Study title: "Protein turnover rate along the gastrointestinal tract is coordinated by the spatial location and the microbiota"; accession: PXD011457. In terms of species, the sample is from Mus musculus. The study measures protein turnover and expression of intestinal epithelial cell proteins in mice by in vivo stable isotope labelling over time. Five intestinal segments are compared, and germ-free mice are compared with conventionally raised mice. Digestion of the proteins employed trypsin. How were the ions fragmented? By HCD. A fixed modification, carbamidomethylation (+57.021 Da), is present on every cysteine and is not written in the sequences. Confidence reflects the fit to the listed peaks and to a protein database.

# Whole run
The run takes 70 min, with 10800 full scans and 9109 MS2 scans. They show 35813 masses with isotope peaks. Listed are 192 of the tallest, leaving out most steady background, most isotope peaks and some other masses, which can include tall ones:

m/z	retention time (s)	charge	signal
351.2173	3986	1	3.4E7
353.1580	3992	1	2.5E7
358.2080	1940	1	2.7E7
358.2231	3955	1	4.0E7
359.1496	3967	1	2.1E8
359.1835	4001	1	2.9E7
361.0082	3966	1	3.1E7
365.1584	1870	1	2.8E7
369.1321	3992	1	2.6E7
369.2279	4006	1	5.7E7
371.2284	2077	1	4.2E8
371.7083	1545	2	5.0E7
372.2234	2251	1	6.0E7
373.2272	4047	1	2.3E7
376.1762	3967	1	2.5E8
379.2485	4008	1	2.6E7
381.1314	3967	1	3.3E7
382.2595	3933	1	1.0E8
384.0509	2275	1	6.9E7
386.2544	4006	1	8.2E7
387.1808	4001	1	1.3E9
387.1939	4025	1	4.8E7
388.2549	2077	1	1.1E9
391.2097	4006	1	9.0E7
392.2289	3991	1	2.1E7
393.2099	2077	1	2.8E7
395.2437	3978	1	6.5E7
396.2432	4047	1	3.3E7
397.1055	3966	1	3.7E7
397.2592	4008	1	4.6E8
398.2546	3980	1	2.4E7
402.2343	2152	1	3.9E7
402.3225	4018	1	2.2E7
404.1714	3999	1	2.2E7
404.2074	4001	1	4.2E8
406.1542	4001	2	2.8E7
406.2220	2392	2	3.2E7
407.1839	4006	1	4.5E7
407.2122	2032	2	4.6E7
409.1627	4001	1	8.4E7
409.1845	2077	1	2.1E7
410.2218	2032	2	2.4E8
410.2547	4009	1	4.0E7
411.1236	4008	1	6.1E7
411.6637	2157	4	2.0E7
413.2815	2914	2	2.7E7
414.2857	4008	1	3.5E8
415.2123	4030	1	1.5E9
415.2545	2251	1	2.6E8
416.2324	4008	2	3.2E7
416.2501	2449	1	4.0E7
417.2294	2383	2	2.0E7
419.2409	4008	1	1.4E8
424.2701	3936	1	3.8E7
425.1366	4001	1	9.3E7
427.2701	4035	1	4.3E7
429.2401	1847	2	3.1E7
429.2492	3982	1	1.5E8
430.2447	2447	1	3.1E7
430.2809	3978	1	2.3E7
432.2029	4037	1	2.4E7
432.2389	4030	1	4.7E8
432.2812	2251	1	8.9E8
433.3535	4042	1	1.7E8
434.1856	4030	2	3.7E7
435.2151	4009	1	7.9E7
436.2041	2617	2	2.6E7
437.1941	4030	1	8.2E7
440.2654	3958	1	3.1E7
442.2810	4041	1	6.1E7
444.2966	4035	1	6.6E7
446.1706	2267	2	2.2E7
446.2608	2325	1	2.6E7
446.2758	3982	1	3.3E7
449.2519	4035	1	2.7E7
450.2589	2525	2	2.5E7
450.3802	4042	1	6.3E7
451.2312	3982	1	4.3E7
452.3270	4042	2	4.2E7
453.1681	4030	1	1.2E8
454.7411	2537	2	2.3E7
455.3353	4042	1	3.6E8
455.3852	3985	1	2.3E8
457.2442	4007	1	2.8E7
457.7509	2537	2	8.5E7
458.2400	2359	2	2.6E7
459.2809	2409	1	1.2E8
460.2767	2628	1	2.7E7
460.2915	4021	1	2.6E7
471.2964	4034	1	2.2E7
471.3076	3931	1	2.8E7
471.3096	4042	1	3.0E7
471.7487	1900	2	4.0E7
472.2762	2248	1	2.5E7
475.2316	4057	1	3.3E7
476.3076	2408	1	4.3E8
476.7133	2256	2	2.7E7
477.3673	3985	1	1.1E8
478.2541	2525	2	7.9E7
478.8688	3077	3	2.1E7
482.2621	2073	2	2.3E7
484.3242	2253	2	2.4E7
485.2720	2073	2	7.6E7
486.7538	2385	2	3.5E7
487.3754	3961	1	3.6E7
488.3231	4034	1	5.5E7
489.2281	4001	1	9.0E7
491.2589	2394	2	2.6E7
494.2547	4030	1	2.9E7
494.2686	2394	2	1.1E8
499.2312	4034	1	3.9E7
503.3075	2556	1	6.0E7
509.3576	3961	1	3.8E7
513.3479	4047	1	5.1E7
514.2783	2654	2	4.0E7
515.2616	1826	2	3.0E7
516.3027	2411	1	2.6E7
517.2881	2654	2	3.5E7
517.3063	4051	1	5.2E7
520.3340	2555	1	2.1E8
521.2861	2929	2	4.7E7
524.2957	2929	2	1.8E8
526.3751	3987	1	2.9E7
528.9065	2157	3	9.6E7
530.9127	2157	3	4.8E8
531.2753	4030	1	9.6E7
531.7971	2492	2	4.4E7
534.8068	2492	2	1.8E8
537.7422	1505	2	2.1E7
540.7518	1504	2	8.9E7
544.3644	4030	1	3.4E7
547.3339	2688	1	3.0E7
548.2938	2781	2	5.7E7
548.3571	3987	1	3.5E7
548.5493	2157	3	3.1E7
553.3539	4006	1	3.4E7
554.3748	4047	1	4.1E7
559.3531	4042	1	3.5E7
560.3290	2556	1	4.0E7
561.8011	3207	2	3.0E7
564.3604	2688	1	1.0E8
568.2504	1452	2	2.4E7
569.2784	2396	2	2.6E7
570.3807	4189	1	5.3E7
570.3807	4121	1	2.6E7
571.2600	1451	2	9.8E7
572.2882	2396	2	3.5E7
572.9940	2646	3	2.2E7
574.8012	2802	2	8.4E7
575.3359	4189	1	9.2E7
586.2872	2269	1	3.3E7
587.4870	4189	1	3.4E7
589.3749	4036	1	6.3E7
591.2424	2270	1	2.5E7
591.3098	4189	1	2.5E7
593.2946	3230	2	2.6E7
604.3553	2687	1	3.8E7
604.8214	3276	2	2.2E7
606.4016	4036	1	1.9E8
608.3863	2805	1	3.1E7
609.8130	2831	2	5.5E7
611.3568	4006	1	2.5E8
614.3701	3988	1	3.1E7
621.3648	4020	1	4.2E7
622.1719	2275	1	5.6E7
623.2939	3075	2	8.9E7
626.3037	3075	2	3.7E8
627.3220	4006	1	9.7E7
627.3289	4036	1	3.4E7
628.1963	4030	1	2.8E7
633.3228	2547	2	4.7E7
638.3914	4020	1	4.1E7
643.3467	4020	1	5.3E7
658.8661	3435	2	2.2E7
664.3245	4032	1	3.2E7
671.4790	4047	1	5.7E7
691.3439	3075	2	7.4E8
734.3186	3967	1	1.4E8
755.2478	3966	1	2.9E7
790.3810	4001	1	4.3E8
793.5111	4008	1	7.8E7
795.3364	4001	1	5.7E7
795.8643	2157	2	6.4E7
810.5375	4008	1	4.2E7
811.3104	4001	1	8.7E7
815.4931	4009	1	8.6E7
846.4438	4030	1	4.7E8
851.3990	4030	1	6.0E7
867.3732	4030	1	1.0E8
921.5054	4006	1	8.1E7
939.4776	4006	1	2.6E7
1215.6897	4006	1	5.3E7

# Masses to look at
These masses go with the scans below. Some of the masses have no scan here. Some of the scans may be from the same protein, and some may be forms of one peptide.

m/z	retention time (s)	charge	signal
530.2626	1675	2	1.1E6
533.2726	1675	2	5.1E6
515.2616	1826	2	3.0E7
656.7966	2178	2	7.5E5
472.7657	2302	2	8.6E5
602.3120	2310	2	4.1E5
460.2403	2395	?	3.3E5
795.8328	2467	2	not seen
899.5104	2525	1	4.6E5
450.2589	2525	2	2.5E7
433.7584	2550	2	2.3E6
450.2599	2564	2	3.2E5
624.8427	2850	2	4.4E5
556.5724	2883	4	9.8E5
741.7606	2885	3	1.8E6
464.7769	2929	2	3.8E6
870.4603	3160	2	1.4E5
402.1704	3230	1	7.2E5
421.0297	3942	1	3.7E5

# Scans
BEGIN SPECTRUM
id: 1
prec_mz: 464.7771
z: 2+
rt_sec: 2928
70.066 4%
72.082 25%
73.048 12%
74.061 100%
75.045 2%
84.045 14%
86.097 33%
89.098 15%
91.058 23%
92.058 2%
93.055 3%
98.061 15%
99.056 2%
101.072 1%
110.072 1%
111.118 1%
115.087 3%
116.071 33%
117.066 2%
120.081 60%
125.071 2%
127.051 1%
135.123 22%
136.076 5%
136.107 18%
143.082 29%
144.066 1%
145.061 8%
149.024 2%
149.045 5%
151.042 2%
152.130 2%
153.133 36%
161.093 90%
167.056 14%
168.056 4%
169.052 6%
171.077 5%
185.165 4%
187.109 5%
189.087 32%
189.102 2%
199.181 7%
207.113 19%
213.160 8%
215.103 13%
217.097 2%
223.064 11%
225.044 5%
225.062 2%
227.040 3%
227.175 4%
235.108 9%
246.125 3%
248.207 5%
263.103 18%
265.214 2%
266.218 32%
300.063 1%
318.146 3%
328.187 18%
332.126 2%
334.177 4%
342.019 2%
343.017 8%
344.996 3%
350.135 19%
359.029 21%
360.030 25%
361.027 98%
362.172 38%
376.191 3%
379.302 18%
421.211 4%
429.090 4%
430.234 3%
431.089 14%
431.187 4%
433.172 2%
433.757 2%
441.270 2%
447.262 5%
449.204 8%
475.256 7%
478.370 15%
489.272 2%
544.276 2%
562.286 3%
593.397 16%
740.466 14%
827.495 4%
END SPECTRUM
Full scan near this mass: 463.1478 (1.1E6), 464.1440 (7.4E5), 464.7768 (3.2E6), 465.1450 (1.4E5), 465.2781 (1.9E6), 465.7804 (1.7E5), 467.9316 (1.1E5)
Fragment matches:
mz,ion
153.133,y1
266.218,y2
740.466,y6
827.495,y7
189.087,b2
135.123,y1-H2O
136.107,y1-NH3
248.207,y2-H2O
171.077,b2-H2O
74.061,a1
161.093,a2
328.187,int. VDI
376.191,int. DIF
475.256,int. VDIF
489.272,int. DIFI
72.082,imm(V)
86.097,imm(L/I)
120.081,imm(F)
Interpretation: TSVDIFIK(+6)
Certainty: 95%
Source protein: CD109 antigen (Cd109, Q8R422)

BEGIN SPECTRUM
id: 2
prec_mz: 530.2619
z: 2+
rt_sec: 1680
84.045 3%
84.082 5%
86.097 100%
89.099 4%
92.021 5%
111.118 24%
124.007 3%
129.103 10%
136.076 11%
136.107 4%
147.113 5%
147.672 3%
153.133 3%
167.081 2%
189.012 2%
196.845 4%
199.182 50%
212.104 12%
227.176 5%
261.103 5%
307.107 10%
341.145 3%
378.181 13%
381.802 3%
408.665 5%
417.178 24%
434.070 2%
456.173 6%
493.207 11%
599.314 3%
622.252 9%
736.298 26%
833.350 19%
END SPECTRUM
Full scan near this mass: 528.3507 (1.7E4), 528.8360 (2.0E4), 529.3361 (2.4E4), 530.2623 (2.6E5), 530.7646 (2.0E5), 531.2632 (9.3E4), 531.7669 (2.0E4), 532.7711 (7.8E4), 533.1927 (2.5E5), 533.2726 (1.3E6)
Fragment matches:
mz,ion
147.113,y1
378.181,y3
493.207,y4
622.252,y5
736.298,y6
833.350,y7
417.178,y7++
227.176,b2
129.103,y1-H2O
408.665,y7-NH3++
199.182,a2
212.104,int. PN
341.145,int. PNE
456.173,int. PNED
84.045,imm(E-H2O)
84.082,imm(K-NH3)
86.097,imm(L/I)
Interpretation: LLPNEDCAK
Certainty: 99%
Source protein: Kallikrein-1 (Klk1, P15947) (or a close relative)

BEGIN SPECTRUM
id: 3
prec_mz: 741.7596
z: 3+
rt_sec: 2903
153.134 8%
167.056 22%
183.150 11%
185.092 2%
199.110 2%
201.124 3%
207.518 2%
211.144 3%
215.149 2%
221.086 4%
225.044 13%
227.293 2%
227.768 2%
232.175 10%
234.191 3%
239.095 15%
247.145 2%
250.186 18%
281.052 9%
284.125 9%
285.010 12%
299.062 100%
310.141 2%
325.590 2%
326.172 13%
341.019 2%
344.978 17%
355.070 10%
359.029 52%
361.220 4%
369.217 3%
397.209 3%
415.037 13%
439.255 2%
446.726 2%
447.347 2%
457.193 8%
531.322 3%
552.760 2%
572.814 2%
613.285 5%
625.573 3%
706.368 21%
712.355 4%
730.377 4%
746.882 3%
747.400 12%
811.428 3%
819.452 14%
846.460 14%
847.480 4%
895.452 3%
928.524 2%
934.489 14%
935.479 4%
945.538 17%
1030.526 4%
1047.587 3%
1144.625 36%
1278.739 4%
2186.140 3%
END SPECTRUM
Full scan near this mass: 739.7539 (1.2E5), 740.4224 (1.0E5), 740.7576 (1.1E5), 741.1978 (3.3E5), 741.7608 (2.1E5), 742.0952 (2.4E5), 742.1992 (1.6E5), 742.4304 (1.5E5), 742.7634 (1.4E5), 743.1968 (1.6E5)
Fragment matches:
mz,ion
153.134,y1
250.186,y2
706.368,y6
819.452,y7
934.489,y8
1144.625,y10
572.814,y10++
1278.739,y11
232.175,b2
531.322,b5
747.400,b7
846.460,b8
945.538,b9
361.220,y3-H2O
215.149,b2-NH3
730.377,b7-NH3
928.524,b9-NH3
284.125,int. PAD
326.172,int. PID
397.209,int. PADI
439.255,int. PIDL
457.193,int. PTEE
613.285,int. PADITD
Interpretation: K(+6)PADITDVVK(+6)PIDLPTEEPK(+6)
Certainty: 99%
Source protein: Kallikrein-1 (Klk1, P15947) (or a close relative)

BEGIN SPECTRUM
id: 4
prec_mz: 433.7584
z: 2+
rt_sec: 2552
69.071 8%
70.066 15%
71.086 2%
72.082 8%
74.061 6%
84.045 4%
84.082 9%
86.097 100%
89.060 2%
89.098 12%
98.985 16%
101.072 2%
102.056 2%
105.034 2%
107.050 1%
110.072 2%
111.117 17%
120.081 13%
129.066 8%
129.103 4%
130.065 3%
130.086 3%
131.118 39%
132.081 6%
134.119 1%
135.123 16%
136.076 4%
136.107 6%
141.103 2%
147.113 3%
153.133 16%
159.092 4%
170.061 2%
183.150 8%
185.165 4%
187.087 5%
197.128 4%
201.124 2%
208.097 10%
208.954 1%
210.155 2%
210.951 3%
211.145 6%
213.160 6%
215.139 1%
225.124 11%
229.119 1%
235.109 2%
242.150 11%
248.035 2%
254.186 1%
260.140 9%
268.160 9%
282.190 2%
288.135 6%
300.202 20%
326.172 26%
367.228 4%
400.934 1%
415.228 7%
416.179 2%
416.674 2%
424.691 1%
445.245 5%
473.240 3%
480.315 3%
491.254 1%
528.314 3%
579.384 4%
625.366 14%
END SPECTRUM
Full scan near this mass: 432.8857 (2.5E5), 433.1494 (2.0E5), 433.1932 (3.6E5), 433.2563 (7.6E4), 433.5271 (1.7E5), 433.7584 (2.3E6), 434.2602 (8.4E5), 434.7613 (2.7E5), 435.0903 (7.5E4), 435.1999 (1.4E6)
Fragment matches:
mz,ion
153.133,y1
300.202,y2
415.228,y3
528.314,y4
625.366,y5
242.150,b2
135.123,y1-H2O
136.107,y1-NH3
282.190,y2-H2O
225.124,b2-NH3
183.150,int. PL-CO
201.124,int. LD-CO
211.145,int. PL
229.119,int. LD
326.172,int. PLD
473.240,int. PLDF
70.066,imm(P)
84.045,imm(Q-NH3)
86.097,imm(L/I)
101.072,imm(Q)
120.081,imm(F)
Interpretation: LQPLDFK(+6)
Certainty: 99%
Source protein: Antithrombin-III (Serpinc1, P32261)

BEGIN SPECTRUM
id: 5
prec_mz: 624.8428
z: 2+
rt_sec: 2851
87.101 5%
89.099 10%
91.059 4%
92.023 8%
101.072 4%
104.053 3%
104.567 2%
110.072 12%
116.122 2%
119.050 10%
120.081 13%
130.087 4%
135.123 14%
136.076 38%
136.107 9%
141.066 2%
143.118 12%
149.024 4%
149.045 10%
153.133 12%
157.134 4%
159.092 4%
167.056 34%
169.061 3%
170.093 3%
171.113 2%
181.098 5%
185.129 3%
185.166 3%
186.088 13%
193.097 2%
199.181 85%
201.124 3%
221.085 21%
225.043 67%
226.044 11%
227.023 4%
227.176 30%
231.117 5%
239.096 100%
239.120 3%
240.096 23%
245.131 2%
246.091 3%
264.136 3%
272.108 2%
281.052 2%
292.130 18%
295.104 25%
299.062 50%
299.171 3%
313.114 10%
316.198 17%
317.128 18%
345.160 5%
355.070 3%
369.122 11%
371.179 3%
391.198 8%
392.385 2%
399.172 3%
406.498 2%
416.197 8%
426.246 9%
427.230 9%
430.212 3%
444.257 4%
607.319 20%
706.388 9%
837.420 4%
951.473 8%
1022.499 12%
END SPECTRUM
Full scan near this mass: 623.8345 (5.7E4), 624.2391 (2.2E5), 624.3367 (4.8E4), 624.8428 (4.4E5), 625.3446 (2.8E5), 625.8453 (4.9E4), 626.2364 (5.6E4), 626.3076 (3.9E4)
Fragment matches:
mz,ion
153.133,y1
316.198,y2
444.257,y3
607.319,y4
706.388,y5
837.420,y6
951.473,y7
227.176,b2
135.123,y1-H2O
136.107,y1-NH3
299.171,y2-NH3
426.246,y3-H2O
427.230,y3-NH3
199.181,a2
317.128,int. ANM
345.160,int. NMV
391.198,int. VYQ
416.197,int. ANMV
430.212,int. LANM
101.072,imm(Q)
104.053,imm(M)
136.076,imm(Y)
Interpretation: LLANMVYQYK(+6)
Certainty: 99%
Source protein: Proteasome subunit beta type-5 (Psmb5, O55234)

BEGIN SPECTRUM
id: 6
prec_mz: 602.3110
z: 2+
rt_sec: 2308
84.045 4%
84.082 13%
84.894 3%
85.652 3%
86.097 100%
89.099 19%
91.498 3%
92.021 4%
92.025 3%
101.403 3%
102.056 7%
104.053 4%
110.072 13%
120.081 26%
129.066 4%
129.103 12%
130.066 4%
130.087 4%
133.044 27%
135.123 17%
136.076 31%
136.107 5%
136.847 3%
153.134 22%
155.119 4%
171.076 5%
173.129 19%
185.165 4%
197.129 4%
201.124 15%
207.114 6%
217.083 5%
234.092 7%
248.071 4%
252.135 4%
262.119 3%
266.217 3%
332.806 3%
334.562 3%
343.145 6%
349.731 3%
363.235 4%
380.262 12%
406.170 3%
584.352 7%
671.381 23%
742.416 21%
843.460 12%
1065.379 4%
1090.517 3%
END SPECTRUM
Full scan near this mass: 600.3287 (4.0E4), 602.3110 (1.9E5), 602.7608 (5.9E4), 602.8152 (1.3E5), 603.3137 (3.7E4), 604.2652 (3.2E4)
Fragment matches:
mz,ion
153.134,y1
266.217,y2
380.262,y3
584.352,y5
671.381,y6
742.416,y7
843.460,y8
1090.517,y10
201.124,b2
135.123,y1-H2O
136.107,y1-NH3
363.235,y3-NH3
343.145,b3-H2O
173.129,a2
248.071,int. SC
262.119,int. FN
406.170,int. SGFN
86.097,imm(L/I)
120.081,imm(F)
133.044,imm(C(cam))
Interpretation: LSCTASGFNIK(+6)
Certainty: 99%
Source protein: Immunoglobulin heavy variable 14-2 (Ighv14-2, A0A075B5R7)

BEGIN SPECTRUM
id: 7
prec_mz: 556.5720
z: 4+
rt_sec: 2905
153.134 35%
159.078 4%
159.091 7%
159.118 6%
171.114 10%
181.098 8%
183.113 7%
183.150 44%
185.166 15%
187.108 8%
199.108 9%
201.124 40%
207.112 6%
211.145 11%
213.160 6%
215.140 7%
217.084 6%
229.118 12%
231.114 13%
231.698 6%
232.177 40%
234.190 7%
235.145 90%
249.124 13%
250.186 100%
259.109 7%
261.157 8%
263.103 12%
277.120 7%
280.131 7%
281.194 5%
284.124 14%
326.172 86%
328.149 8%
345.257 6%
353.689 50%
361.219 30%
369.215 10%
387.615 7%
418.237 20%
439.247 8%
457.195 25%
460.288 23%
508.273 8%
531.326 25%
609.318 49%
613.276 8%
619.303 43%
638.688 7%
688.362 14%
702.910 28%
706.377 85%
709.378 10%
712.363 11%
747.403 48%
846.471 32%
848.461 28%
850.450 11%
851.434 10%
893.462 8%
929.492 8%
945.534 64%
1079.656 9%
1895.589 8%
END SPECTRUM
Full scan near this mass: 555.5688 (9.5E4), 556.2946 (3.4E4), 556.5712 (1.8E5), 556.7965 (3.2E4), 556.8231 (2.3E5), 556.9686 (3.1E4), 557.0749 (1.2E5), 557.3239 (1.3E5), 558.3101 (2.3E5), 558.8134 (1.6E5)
The same neutral mass as scan 3, in a different charge state and at about the same time. Recurring here: scan 3's b2, b5, b7, b8, b9, y1, y2 and y6.
Fragment matches:
mz,ion
153.134,y1
250.186,y2
508.273,y4
609.318,y5
706.377,y6
353.689,y6++
232.177,b2
418.237,b4
531.326,b5
747.403,b7
846.471,b8
945.534,b9
1079.656,b10
702.910,b13++
361.219,y3-H2O
688.362,y6-H2O
171.114,int. PT-CO
181.098,int. PT-H2O
183.150,int. PI-CO
199.108,int. PT
201.124,int. DI-CO
211.145,int. PI
215.140,int. IT
217.084,int. TD
229.118,int. DI
234.190,int. VK(+6)
284.124,int. PAD
326.172,int. PID
328.149,int. PTE
457.195,int. PTEE
460.288,int. K(+6)PID
Interpretation: K(+6)PADITDVVK(+6)PIDLPTEEPK(+6)
Certainty: 99%
Source protein: Kallikrein-1 (Klk1, P15947) (or a close relative)

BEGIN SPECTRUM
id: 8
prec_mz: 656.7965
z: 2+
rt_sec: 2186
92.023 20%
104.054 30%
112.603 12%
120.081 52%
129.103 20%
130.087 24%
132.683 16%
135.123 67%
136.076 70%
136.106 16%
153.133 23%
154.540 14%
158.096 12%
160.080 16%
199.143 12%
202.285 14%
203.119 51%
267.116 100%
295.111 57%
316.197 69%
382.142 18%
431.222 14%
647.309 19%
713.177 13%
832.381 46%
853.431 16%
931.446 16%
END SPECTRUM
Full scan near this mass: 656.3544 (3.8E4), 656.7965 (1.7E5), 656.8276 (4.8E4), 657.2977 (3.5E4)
Fragment matches:
mz,ion
647.309,y7
832.381,y10
295.111,b2
382.142,b3
267.116,a2
104.054,imm(M)
136.076,imm(Y)
Interpretation: MYSPGAGSGAAGER picked at isotope +2
Certainty: 55%
Source protein: Antithrombin-III (Serpinc1, P32261), if the peptide is right

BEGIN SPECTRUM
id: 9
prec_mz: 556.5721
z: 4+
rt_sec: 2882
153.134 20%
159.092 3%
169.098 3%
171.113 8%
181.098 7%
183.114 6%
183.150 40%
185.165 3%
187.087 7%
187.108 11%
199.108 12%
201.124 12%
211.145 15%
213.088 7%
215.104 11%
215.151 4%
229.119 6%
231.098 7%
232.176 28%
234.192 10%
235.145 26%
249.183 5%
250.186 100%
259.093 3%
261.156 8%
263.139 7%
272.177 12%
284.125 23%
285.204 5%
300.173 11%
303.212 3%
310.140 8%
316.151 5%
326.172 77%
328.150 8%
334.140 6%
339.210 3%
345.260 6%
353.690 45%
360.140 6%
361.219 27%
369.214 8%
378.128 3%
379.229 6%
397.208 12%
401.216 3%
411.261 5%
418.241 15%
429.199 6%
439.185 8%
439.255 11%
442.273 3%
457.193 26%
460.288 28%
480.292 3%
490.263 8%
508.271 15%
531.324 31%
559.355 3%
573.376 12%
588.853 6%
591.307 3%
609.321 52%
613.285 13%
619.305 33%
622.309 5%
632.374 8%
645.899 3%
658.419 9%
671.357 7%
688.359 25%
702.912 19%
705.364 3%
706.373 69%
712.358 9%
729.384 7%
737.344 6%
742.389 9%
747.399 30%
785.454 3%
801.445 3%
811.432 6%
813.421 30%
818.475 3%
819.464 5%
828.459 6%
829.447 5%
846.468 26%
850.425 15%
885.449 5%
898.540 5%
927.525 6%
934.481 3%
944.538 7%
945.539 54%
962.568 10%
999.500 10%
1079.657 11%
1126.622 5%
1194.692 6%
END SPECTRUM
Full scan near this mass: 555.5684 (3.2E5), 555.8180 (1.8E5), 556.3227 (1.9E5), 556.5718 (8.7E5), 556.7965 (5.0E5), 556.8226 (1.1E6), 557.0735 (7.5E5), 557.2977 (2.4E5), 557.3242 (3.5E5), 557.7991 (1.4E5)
Same precursor as scan 7 and at about the same time. Shared peaks include that scan's b10, b13++, y1, y2, y4, y5, y6 and y6++.
Fragment matches:
mz,ion
153.134,y1
250.186,y2
379.229,y3
508.271,y4
609.321,y5
706.373,y6
353.690,y6++
819.464,y7
934.481,y8
232.176,b2
303.212,b3
418.241,b4
531.324,b5
632.374,b6
747.399,b7
846.468,b8
945.539,b9
1079.657,b10
588.853,b11++
702.912,b13++
361.219,y3-H2O
490.263,y4-H2O
591.307,y5-H2O
688.359,y6-H2O
801.445,y7-H2O
1126.622,y10-H2O
215.151,b2-NH3
285.204,b3-H2O
401.216,b4-NH3
729.384,b7-H2O
828.459,b8-H2O
829.447,b8-NH3
927.525,b9-H2O
818.475,a8
169.098,int. PA
171.113,int. PT-CO
181.098,int. PT-H2O
183.150,int. PI-CO
187.108,int. DV-CO
199.108,int. PT
201.124,int. DI-CO
211.145,int. PI
213.088,int. TE-H2O
215.104,int. DV
229.119,int. DI
231.098,int. TE
234.192,int. VK(+6)
259.093,int. EE
284.125,int. PAD
310.140,int. PTE-H2O
316.151,int. TDV
326.172,int. PID
328.150,int. PTE
345.260,int. K(+6)PI
360.140,int. TEE
397.208,int. PADI
439.255,int. PIDL
457.193,int. PTEE
460.288,int. K(+6)PID
613.285,int. PADITD
Interpretation: K(+6)PADITDVVK(+6)PIDLPTEEPK(+6)
Certainty: 99%
Source protein: Kallikrein-1 (Klk1, P15947) (or a close relative)

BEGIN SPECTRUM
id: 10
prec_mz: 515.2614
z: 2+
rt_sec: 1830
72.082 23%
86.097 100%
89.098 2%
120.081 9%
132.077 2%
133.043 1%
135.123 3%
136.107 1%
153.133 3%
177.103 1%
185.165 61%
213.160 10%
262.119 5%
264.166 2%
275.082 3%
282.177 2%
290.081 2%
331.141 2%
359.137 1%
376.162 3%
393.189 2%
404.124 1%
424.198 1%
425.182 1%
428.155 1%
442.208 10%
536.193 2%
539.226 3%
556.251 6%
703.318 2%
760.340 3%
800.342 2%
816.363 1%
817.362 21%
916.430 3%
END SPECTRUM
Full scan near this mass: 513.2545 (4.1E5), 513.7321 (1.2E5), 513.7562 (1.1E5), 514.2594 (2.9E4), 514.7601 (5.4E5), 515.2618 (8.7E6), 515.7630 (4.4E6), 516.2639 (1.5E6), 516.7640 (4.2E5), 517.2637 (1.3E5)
Fragment matches:
mz,ion
153.133,y1
282.177,y2
442.208,y3
556.251,y4
703.318,y5
760.340,y6
817.362,y7
916.430,y8
213.160,b2
135.123,y1-H2O
136.107,y1-NH3
264.166,y2-H2O
424.198,y3-H2O
425.182,y3-NH3
539.226,y4-NH3
800.342,y7-NH3
185.165,a2
262.119,int. FN
275.082,int. NC
290.081,int. CE
376.162,int. GGFN
404.124,int. NCE
72.082,imm(V)
86.097,imm(L/I)
120.081,imm(F)
133.043,imm(C(cam))
Interpretation: IVGGFNCEK(+6)
Certainty: 99%
Source protein: Kallikrein-1 (Klk1, P15947) (or a close relative)

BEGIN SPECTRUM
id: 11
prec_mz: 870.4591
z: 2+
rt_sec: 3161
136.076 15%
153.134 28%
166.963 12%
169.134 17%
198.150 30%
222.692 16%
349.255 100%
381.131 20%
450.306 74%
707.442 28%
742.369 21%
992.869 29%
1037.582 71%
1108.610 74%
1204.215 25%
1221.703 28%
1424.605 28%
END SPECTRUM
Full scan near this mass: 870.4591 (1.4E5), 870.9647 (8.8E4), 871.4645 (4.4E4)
Fragment matches:
mz,ion
153.134,y1
349.255,y3
450.306,y4
707.442,y7
1037.582,y10
1108.610,y11
1221.703,y12
Interpretation: LGSTCLASGWGSITPVK(+6)
Certainty: 90%
Source protein: Kallikrein-1 (Klk1, P15947)

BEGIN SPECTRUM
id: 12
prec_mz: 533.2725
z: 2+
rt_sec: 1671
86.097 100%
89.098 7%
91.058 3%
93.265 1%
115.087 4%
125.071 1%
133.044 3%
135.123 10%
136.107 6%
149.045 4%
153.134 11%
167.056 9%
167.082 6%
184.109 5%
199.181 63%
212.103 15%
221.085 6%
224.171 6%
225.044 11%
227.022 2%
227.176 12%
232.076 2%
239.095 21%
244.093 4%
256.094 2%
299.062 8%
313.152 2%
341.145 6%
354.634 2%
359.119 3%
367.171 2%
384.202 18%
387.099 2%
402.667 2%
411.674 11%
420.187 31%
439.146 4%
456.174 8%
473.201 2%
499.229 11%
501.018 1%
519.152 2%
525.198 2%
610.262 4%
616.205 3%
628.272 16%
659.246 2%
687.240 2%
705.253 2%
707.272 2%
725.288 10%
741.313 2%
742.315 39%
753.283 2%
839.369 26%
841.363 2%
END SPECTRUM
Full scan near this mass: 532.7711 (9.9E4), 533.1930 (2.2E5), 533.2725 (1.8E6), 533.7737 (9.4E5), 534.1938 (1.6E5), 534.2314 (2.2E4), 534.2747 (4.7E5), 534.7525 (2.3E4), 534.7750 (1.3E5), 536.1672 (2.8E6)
Compared with scan 2, this peptide measures about 6.02 Da heavier. Shared peaks include that scan's b2. Moved by the same mass: that scan's y1 to 153.134, y3 to 384.202, y4 to 499.229, y5 to 628.272, y6 to 742.315.
Fragment matches:
mz,ion
153.134,y1
224.171,y2
384.202,y3
499.229,y4
628.272,y5
742.315,y6
839.369,y7
420.187,y7++
227.176,b2
135.123,y1-H2O
136.107,y1-NH3
367.171,y3-NH3
610.262,y5-H2O
725.288,y6-NH3
411.674,y7-NH3++
199.181,a2
184.109,int. PN-CO
212.103,int. PN
232.076,int. CA
244.093,int. NE
341.145,int. PNE
359.119,int. NED
456.174,int. PNED
519.152,int. NEDC
616.205,int. PNEDC
687.240,int. PNEDCA
86.097,imm(L/I)
133.044,imm(C(cam))
Interpretation: LLPNEDCAK(+6)
Certainty: 99%
Source protein: Kallikrein-1 (Klk1, P15947) (or a close relative)

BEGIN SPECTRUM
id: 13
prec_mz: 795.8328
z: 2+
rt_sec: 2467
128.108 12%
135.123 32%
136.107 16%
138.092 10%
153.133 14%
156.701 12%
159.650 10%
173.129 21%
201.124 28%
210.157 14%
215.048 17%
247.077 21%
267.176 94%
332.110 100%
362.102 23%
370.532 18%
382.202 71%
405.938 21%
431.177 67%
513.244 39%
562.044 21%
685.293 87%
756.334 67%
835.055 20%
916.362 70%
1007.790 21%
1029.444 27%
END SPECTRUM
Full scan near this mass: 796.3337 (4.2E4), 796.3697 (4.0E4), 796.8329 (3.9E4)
Fragment matches:
mz,ion
153.133,y1
210.157,y2
267.176,y3
382.202,y4
513.244,y5
685.293,y7
756.334,y8
916.362,y9
1029.444,y10
201.124,b2
431.177,b4
135.123,y1-H2O
136.107,y1-NH3
173.129,a2
247.077,int. DM
332.110,int. TDD
362.102,int. DDM
Interpretation: VTDDMLCAGDMDGGK(+6)
Certainty: 99%
Source protein: Kallikrein-1 (Klk1, P15947)

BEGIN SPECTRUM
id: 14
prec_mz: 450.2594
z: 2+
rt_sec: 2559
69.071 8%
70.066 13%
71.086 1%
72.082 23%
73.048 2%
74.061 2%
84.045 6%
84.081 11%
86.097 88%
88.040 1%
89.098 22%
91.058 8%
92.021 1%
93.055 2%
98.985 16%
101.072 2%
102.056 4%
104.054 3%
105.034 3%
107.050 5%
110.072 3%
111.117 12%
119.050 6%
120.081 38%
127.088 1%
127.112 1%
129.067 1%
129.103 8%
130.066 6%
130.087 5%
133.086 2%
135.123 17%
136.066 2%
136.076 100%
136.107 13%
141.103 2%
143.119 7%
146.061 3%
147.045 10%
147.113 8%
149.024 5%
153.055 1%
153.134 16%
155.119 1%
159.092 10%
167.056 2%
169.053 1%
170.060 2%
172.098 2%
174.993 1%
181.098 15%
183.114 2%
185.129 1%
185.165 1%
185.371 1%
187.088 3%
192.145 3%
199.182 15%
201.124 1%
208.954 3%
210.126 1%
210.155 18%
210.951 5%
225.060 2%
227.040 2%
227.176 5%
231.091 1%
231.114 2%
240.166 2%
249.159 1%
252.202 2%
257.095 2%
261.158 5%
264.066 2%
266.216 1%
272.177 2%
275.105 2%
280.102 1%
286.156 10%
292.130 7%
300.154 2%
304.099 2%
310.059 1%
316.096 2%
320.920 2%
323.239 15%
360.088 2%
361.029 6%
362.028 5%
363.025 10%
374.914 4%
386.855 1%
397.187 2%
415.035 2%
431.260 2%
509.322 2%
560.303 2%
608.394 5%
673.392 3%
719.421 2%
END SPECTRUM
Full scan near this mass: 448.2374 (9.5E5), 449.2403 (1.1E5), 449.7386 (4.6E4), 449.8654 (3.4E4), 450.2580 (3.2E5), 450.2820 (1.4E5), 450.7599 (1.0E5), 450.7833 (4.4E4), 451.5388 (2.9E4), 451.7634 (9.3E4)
Fragment matches:
mz,ion
153.134,y1
210.155,y2
323.239,y3
509.322,y4
608.394,y5
292.130,b2
135.123,y1-H2O
136.107,y1-NH3
192.145,y2-H2O
719.421,y6-NH3
275.105,b2-NH3
286.156,int. VW
72.082,imm(V)
84.045,imm(Q-NH3)
86.097,imm(L/I)
101.072,imm(Q)
136.076,imm(Y)
159.092,imm(W)
Interpretation: YQVWLGK(+6)
Certainty: 80%
Source protein: Kallikrein-1 (Klk1, P15947) (or a close relative), if the peptide is right

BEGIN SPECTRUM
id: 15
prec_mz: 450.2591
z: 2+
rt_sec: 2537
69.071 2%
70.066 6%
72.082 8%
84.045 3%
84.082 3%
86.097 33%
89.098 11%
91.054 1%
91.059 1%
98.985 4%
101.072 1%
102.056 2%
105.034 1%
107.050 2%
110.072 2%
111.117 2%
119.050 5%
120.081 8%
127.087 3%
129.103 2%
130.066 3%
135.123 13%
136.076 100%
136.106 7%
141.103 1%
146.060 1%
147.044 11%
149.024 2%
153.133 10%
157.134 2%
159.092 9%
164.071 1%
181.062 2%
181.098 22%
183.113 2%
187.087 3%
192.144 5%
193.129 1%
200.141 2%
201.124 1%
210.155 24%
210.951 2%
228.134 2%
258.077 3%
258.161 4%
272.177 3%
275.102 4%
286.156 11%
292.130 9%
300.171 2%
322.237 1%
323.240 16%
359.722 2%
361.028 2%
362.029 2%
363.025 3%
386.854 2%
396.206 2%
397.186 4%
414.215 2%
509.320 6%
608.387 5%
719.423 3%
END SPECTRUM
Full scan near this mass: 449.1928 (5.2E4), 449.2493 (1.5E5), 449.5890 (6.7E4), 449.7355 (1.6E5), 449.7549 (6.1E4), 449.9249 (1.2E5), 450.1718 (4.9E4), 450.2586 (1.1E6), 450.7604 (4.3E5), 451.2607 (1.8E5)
Fragment matches:
mz,ion
153.133,y1
210.155,y2
323.240,y3
509.320,y4
608.387,y5
292.130,b2
135.123,y1-H2O
136.106,y1-NH3
192.144,y2-H2O
193.129,y2-NH3
719.423,y6-NH3
275.102,b2-NH3
200.141,int. QV-CO
228.134,int. QV
258.161,int. VW-CO
272.177,int. WL-CO
286.156,int. VW
300.171,int. WL
414.215,int. QVW
72.082,imm(V)
84.045,imm(Q-NH3)
86.097,imm(L/I)
101.072,imm(Q)
136.076,imm(Y)
159.092,imm(W)
Interpretation: YQVWLGK(+6)
Certainty: 99%
Source protein: Kallikrein-1 (Klk1, P15947) (or a close relative)

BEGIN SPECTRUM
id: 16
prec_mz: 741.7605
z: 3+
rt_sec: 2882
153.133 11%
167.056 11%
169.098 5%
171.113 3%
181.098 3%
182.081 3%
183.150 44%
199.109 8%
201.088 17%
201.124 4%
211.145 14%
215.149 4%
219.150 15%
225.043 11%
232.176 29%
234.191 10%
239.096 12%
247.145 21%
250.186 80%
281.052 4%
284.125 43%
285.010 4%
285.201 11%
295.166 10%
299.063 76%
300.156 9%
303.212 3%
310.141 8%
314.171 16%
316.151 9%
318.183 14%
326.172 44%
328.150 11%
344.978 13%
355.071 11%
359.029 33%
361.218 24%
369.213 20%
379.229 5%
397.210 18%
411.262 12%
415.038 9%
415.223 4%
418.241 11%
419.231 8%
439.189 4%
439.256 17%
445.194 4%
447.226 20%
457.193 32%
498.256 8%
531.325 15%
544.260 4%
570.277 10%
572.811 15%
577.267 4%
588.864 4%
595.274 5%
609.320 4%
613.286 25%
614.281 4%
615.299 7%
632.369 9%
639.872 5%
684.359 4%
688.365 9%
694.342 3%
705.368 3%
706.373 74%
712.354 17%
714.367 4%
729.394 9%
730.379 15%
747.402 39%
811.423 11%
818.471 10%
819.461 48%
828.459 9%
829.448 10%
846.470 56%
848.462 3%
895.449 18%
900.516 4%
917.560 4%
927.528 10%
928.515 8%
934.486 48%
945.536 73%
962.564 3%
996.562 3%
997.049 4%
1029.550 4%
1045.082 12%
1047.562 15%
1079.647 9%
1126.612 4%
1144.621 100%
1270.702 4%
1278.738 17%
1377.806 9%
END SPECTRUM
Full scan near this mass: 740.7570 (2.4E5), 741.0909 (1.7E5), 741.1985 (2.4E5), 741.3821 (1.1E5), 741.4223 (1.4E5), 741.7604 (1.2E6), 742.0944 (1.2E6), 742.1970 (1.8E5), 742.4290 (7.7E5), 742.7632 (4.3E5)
The same neutral mass as scan 9, at another charge and at about the same time. Shared peaks include that scan's b10, y1, y2, y3, y5, y6, y7 and y8.
Fragment matches:
mz,ion
153.133,y1
250.186,y2
379.229,y3
609.320,y5
706.373,y6
819.461,y7
934.486,y8
1047.562,y9
1144.621,y10
572.811,y10++
1278.738,y11
639.872,y11++
1377.806,y12
996.562,y18++
1045.082,y19++
232.176,b2
303.212,b3
418.241,b4
531.325,b5
632.369,b6
747.402,b7
846.470,b8
945.536,b9
1079.647,b10
361.218,y3-H2O
688.365,y6-H2O
1029.550,y9-H2O
1126.612,y10-H2O
215.149,b2-NH3
285.201,b3-H2O
729.394,b7-H2O
730.379,b7-NH3
828.459,b8-H2O
829.448,b8-NH3
415.223,b8-NH3++
927.528,b9-H2O
928.515,b9-NH3
818.471,a8
169.098,int. PA
171.113,int. PT-CO
181.098,int. PT-H2O
183.150,int. PI-CO
199.109,int. PT
211.145,int. PI
234.191,int. VK(+6)
284.125,int. PAD
300.156,int. ADI
310.141,int. PTE-H2O
314.171,int. DVV
316.151,int. TDV
326.172,int. PID
328.150,int. PTE
397.210,int. PADI
439.256,int. PIDL
445.194,int. DITD
457.193,int. PTEE
498.256,int. PADIT
613.286,int. PADITD
Interpretation: K(+6)PADITDVVK(+6)PIDLPTEEPK(+6)
Certainty: 99%
Source protein: Kallikrein-1 (Klk1, P15947) (or a close relative)

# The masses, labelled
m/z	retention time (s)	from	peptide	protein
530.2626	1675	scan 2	LLPNEDCAK	Klk1 (or a close relative)
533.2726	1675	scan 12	LLPNEDCAK(+6)	Klk1 (or a close relative)
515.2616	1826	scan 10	IVGGFNCEK(+6)	Klk1 (or a close relative)
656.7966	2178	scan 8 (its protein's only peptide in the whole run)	MYSPGAGSGAAGER picked at isotope +2 (uncertain)	Serpinc1, if the peptide is right (rests on one peptide)
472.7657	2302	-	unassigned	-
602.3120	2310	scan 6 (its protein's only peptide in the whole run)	LSCTASGFNIK(+6)	Ighv14-2 (rests on one peptide)
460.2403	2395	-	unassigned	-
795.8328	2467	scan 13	VTDDMLCAGDMDGGK(+6)	Klk1
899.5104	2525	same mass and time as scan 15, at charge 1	YQVWLGK(+6)	Klk1 (or a close relative)
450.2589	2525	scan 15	YQVWLGK(+6)	Klk1 (or a close relative)
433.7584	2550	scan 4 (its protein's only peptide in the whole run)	LQPLDFK(+6)	Serpinc1 (rests on one peptide)
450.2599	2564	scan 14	YQVWLGK(+6) (uncertain)	Klk1 (or a close relative), if the peptide is right
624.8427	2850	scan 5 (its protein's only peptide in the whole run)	LLANMVYQYK(+6)	Psmb5 (rests on one peptide)
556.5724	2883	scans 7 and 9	K(+6)PADITDVVK(+6)PIDLPTEEPK(+6)	Klk1 (or a close relative)
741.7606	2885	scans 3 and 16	K(+6)PADITDVVK(+6)PIDLPTEEPK(+6)	Klk1 (or a close relative)
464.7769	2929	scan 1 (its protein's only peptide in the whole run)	TSVDIFIK(+6)	Cd109 (rests on one peptide)
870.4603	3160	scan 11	LGSTCLASGWGSITPVK(+6)	Klk1
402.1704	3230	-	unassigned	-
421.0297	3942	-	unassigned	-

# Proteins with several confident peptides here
- Scans 2, 3, 7, 9, 10, 11, 12, 13, 15 and 16: 6 peptides of Kallikrein-1 (Klk1, P15947). These scans cover residues 25-33, 71-77, 128-164, 178-186 and 192-206 of its 261 residues. 4 of the peptides could also come from a close relative. Scan 14 may belong here too.